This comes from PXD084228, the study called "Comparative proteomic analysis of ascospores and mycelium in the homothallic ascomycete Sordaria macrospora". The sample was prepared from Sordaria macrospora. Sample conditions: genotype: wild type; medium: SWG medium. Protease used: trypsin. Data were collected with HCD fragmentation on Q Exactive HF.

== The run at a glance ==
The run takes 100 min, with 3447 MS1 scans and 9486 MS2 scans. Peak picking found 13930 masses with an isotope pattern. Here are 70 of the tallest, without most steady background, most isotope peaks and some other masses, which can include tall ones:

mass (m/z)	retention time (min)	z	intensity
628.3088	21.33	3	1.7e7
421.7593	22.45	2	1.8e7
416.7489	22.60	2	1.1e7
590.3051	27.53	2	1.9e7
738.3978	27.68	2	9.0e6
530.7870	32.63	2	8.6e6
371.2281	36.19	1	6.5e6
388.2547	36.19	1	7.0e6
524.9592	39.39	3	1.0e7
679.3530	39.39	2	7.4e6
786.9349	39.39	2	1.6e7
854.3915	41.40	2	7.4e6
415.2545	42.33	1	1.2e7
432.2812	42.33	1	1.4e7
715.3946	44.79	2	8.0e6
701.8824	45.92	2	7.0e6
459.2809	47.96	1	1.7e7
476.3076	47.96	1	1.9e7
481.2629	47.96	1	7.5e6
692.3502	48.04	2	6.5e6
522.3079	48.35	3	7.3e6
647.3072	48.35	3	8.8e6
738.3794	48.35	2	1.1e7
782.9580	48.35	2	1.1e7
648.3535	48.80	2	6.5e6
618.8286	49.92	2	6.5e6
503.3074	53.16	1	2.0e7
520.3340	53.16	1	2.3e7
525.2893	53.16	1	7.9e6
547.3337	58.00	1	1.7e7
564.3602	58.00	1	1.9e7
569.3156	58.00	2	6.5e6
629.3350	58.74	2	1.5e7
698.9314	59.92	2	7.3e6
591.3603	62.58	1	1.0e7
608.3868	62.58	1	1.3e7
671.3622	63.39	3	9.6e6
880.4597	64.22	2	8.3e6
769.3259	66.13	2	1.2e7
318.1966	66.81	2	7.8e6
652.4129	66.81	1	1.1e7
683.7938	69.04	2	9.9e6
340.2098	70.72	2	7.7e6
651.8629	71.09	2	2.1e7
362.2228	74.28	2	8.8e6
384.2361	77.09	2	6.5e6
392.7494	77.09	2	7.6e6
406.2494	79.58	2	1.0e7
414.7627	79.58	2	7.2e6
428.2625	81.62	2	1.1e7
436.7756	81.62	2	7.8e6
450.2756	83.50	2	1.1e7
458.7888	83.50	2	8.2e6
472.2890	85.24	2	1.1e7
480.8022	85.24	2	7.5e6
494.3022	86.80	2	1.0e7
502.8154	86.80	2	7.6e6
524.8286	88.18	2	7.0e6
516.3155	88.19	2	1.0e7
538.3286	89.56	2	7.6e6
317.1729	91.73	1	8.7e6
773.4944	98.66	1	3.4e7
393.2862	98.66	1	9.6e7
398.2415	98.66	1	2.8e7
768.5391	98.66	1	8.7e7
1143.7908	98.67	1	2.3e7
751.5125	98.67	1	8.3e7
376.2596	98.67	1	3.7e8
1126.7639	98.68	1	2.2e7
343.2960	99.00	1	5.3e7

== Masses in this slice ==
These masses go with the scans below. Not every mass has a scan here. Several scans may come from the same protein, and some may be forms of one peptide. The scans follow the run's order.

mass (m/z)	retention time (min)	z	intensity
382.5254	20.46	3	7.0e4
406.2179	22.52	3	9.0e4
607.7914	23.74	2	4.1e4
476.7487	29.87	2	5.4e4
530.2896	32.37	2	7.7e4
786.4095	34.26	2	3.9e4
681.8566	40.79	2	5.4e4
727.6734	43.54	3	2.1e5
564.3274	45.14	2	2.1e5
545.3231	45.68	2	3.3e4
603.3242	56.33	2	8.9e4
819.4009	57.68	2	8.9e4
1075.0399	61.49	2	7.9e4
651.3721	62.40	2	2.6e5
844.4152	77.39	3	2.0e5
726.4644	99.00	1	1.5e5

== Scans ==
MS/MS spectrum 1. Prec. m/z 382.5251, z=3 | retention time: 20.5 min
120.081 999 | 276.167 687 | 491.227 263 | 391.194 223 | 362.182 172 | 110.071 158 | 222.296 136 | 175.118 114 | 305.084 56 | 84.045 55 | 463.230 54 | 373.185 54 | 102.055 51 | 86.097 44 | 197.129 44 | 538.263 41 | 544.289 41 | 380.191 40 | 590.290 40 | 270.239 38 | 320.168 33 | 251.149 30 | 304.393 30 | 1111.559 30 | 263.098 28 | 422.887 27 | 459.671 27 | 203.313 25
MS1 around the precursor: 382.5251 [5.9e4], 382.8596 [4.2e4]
Labelled peaks: 175.118 y1, 276.167 y2, 391.194 y3, 538.263 y4, 380.191 b3, 373.185 y3-H2O, 362.182 b3-H2O, 491.227 b4-H2O, 590.290 b5-H2O, 102.055 a1, 251.149 LH internal, 84.045 imm(E-H2O), 86.097 imm(L/I), 110.071 imm(H), 120.081 imm(F)
ID: ELHEVFDTR
P(correct): 99%

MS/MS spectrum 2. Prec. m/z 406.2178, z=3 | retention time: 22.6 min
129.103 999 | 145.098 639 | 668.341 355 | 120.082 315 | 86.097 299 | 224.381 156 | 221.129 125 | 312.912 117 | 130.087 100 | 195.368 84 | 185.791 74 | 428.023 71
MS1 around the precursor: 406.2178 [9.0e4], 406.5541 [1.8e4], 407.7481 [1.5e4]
Labelled peaks: nothing assigned
ID: none found

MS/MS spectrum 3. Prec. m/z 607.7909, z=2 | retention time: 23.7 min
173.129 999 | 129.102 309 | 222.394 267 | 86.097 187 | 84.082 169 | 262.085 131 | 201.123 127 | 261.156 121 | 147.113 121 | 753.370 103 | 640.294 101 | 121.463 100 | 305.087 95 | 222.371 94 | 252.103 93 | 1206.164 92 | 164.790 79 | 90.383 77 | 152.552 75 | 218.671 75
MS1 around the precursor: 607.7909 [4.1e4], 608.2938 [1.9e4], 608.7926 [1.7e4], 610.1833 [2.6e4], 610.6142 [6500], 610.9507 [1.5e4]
Labelled peaks: 147.113 y1, 261.156 y2, 640.294 y5, 201.123 b2, 129.102 y1-H2O, 173.129 a2, 262.085 NM(ox) internal, 84.082 imm(K-NH3), 86.097 imm(L/I)
ID: SLNM(ox)LTDYNK
P(correct): 99%

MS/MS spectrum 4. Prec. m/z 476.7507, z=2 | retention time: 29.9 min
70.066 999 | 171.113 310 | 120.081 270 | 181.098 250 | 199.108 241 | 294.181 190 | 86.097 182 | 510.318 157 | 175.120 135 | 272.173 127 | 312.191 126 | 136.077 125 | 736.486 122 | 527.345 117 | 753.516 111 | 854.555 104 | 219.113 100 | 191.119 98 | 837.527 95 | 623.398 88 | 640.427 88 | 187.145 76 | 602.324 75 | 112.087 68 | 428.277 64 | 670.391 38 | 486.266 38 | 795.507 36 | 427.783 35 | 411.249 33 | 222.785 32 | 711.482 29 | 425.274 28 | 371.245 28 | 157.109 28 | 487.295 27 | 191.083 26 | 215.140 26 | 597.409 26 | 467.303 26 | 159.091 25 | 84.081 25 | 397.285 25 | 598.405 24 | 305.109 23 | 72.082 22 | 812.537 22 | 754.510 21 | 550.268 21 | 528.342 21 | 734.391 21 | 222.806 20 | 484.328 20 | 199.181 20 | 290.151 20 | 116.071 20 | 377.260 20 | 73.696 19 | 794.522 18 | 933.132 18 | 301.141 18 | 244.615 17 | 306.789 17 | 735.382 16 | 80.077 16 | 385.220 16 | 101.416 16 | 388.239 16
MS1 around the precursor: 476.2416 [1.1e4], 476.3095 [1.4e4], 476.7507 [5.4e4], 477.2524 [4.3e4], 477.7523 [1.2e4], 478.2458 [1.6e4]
Labelled peaks: 175.120 y1, 550.268 y4, 734.391 y6, 219.113 b2, 290.151 b3, 157.109 y1-H2O, 486.266 y4-CH4SO, 670.391 y6-CH4SO, 191.119 a2, 86.097 imm(L/I), 112.087 imm(R-NH3), 120.081 imm(F)
ID: FAAILM(ox)DR
P(correct): 95%

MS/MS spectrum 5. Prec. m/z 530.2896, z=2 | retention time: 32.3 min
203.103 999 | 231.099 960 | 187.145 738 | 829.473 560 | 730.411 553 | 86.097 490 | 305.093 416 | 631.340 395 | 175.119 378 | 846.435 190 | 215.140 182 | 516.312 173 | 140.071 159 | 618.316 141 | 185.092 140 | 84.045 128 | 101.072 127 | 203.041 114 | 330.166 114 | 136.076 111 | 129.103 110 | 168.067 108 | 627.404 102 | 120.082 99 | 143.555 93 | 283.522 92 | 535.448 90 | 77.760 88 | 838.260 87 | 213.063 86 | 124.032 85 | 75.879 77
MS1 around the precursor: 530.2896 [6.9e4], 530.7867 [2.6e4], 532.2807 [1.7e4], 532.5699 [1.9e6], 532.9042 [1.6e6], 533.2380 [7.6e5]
Labelled peaks: 175.119 y1, 516.312 y4, 631.340 y5, 730.411 y6, 829.473 y7, 231.099 b2, 330.166 b3, 203.103 a2, 84.045 imm(E-H2O), 86.097 imm(L/I)
ID: TEVVDELVR
P(correct): 99%

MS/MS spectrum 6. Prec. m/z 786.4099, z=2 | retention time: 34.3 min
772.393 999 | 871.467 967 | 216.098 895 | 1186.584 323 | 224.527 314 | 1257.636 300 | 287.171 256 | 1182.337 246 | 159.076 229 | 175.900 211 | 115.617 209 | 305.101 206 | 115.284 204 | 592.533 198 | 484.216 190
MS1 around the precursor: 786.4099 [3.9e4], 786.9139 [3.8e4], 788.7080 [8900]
Labelled peaks: 772.393 y8, 871.467 y9, 1186.584 y12, 1257.636 y13, 159.076 b2, 216.098 b3
ID: SAGVADTVVGGPELGSR
P(correct): 90%

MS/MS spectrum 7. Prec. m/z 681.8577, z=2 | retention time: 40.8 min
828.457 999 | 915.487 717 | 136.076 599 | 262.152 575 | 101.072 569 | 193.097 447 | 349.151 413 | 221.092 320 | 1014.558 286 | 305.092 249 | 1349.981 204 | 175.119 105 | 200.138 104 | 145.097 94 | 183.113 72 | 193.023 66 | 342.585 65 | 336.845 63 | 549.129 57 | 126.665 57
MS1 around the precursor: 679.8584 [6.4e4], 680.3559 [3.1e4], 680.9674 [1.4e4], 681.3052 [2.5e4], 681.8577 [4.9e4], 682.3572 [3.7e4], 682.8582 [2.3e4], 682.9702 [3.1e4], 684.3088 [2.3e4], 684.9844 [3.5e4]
Labelled peaks: 175.119 y1, 262.152 y2, 828.457 y8, 915.487 y9, 1014.558 y10, 221.092 b2, 349.151 b3, 193.097 a2, 101.072 imm(Q), 136.076 imm(Y)
ID: GYQVSPGAILDSR
P(correct): 99%

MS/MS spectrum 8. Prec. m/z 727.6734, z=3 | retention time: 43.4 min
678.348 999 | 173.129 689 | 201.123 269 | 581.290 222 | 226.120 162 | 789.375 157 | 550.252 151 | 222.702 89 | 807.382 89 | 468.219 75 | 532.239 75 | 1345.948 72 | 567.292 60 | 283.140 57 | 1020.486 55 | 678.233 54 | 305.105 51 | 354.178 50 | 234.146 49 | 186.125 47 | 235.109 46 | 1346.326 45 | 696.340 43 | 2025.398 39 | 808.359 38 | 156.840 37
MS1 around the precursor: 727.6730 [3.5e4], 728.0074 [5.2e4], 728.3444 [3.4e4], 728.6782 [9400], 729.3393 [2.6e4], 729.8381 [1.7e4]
Labelled peaks: 234.146 y2, 581.290 y5, 678.348 y6, 807.382 y7, 1020.486 y9, 201.123 b2, 550.252 b5, 789.375 y7-H2O, 532.239 b5-H2O, 173.129 a2, 226.120 PQ internal, 235.109 FS internal, 283.140 PQG internal, 354.178 PQGA internal, 468.219 PQGAN internal
ID: SLFSDEEPQGANVEPPSYSK
P(correct): 90%

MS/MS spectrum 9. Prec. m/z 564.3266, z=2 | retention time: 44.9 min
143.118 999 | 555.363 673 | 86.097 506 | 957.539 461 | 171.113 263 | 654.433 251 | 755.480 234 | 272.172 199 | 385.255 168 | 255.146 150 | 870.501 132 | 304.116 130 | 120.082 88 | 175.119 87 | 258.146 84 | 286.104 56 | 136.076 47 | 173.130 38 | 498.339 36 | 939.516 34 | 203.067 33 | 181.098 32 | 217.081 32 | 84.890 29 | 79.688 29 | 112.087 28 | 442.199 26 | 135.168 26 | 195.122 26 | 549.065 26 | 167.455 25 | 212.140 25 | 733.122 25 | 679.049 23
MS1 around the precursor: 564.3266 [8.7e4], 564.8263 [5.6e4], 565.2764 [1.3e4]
Labelled peaks: 175.119 y1, 272.172 y2, 385.255 y3, 498.339 y4, 555.363 y5, 654.433 y6, 755.480 y7, 870.501 y8, 957.539 y9, 171.113 b2, 258.146 b3, 255.146 y2-NH3, 143.118 a2, 203.067 SD internal, 217.081 DT internal, 286.104 SDT-H2O internal, 304.116 SDT internal, 86.097 imm(L/I), 112.087 imm(R-NH3)
ID: GISDTVGLLPR
P(correct): 99%

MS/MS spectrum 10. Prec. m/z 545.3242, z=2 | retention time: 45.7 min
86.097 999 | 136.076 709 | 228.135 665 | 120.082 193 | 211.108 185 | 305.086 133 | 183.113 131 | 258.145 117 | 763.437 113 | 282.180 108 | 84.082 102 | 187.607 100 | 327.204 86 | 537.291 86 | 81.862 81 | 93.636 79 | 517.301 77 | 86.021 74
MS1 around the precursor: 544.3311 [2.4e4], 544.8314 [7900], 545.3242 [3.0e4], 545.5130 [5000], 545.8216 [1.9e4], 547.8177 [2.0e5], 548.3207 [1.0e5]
Labelled peaks: 517.301 y4, 763.437 y6, 228.135 b2, 327.204 b3, 258.145 y2-NH3, 211.108 b2-NH3, 84.082 imm(K-NH3), 86.097 imm(L/I), 120.082 imm(F)
ID: LNVFVLEQK
P(correct): 90%

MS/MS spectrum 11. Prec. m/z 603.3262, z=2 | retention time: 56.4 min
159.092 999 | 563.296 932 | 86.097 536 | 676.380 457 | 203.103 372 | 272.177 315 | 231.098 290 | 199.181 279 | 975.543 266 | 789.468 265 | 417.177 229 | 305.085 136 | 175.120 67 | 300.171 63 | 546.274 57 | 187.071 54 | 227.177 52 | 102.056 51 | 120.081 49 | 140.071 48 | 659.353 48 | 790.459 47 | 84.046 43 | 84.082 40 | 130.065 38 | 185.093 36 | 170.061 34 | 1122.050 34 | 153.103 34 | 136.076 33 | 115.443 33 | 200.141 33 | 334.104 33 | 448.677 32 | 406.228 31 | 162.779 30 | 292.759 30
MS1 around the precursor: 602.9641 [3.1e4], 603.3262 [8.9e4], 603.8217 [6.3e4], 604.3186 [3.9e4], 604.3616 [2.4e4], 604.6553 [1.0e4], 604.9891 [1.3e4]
Labelled peaks: 175.120 y1, 563.296 y5, 676.380 y6, 789.468 y7, 975.543 y8, 231.098 b2, 417.177 b3, 546.274 y5-NH3, 659.353 y6-NH3, 203.103 a2, 199.181 IL-CO internal, 227.177 IL internal, 272.177 WI-CO internal, 300.171 WI internal, 84.046 imm(E-H2O), 86.097 imm(L/I), 102.056 imm(E), 120.081 imm(F), 159.092 imm(W)
ID: TEWILPGSFR
P(correct): 90%

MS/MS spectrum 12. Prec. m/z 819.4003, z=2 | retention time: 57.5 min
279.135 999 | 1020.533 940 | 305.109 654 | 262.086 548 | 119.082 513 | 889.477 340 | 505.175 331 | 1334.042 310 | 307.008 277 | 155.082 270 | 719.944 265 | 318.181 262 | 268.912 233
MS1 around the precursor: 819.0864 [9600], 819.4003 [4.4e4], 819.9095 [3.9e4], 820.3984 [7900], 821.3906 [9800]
Labelled peaks: 318.181 y3, 1020.533 y9, 262.086 b2, 505.175 b4
ID: TC(cam)NEIIEAFELGNK
P(correct): 90%

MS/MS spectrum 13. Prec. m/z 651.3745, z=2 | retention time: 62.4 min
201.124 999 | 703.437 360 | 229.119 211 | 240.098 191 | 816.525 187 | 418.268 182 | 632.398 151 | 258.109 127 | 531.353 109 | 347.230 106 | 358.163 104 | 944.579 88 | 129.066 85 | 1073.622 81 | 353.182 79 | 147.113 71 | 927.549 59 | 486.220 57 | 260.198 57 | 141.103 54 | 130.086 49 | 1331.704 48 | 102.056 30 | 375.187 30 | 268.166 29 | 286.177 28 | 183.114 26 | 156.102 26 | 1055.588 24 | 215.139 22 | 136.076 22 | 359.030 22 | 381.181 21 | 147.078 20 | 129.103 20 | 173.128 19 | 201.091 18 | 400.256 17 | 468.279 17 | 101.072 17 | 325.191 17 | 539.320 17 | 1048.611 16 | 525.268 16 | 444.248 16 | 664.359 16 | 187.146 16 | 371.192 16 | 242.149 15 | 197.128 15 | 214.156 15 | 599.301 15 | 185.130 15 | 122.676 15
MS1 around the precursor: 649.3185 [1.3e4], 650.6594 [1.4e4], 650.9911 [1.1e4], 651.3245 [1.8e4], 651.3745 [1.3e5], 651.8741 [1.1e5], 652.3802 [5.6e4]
Labelled peaks: 147.113 y1, 260.198 y2, 347.230 y3, 418.268 y4, 531.353 y5, 632.398 y6, 703.437 y7, 816.525 y8, 944.579 y9, 1073.622 y10, 229.119 b2, 358.163 b3, 486.220 b4, 599.301 b5, 129.103 y1-H2O, 130.086 y1-NH3, 400.256 y4-H2O, 927.549 y9-NH3, 201.124 a2, 185.130 LA internal, 187.146 TI-CO internal, 197.128 TI-H2O internal, 214.156 QL-CO internal, 215.139 TI internal, 240.098 EQ-H2O internal, 242.149 QL internal, 258.109 EQ internal, 268.166 LAT-H2O internal, 286.177 LAT internal, 353.182 IEQ-H2O internal, 371.192 IEQ internal, 101.072 imm(Q), 102.056 imm(E)
ID: DIEQLATIASLK
P(correct): 90%

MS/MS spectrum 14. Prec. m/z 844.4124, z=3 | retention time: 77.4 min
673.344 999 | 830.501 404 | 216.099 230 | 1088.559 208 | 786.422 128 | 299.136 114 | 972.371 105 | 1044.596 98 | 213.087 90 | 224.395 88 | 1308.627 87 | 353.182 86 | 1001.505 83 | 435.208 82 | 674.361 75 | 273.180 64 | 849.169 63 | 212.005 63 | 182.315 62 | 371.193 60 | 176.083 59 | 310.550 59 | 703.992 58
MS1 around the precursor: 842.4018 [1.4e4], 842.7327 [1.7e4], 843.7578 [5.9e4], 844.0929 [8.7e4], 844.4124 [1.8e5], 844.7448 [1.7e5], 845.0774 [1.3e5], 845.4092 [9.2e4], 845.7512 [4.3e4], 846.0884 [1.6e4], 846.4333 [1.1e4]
Labelled peaks: 673.344 y5, 786.422 y6, 1001.505 y8, 1088.559 y9, 1308.627 y11, 216.099 b2, 299.136 b3-H2O, 213.087 PD internal
ID: SQTFWLPDTFGYSSQLPQLC(cam)R
P(correct): 90%

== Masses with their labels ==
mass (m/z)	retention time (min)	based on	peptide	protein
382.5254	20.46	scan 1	ELHEVFDTR	4-aminobutyrate aminotransferase (A0A8S8ZN27)
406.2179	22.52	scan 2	not assigned	-
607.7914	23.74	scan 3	SLNM(ox)LTDYNK	4-aminobutyrate aminotransferase (A0A8S8ZN27)
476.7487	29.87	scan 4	FAAILM(ox)DR	Inosine/uridine-preferring nucleoside hydrolase domain-containing protein (A0A8S8ZXS2)
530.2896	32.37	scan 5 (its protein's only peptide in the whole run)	TEVVDELVR	Cns1/TTC4 wheel domain-containing protein (A0A8S8ZPY4) (rests on one peptide)
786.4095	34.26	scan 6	SAGVADTVVGGPELGSR	Large ribosomal subunit protein mL38 (A0A8S8ZZZ6)
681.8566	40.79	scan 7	GYQVSPGAILDSR	Large ribosomal subunit protein mL38 (A0A8S8ZZZ6)
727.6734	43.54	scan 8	SLFSDEEPQGANVEPPSYSK	Inosine/uridine-preferring nucleoside hydrolase domain-containing protein (A0A8S8ZXS2)
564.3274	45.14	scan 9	GISDTVGLLPR	Alpha-mannosidase (A0A8S8ZHH8)
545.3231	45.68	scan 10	LNVFVLEQK	Large ribosomal subunit protein mL38 (A0A8S8ZZZ6)
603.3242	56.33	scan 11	TEWILPGSFR	Alpha-mannosidase (A0A8S8ZHH8)
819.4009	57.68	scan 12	TC(cam)NEIIEAFELGNK	Alpha-mannosidase (A0A8S8ZHH8)
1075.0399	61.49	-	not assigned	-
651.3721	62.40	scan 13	DIEQLATIASLK	Alpha-mannosidase (A0A8S8ZHH8)
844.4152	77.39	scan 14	SQTFWLPDTFGYSSQLPQLC(cam)R	Alpha-mannosidase (A0A8S8ZHH8)
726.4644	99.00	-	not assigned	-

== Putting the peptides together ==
- Scans 1 and 3: 2 peptides of 4-aminobutyrate aminotransferase (SMACR_01953, A0A8S8ZN27). These scans cover residues 77-95 of its 516 residues.
- Scans 4 and 8: 2 peptides of Inosine/uridine-preferring nucleoside hydrolase domain-containing protein (SMACR_02814, A0A8S8ZXS2). These scans cover residues 129-148 and 428-435 of its 438 residues.
- Scans 6, 7 and 10: 3 peptides of Large ribosomal subunit protein mL38 (SMACR_07044, A0A8S8ZZZ6). These scans cover residues 76-92, 243-255 and 343-351 of its 451 residues.
- Scans 9, 11, 12, 13 and 14: 5 peptides of Alpha-mannosidase (SMACR_00353, A0A8S8ZHH8). These scans cover residues 151-160, 239-252, 398-418, 514-524 and 580-591 of its 1089 residues.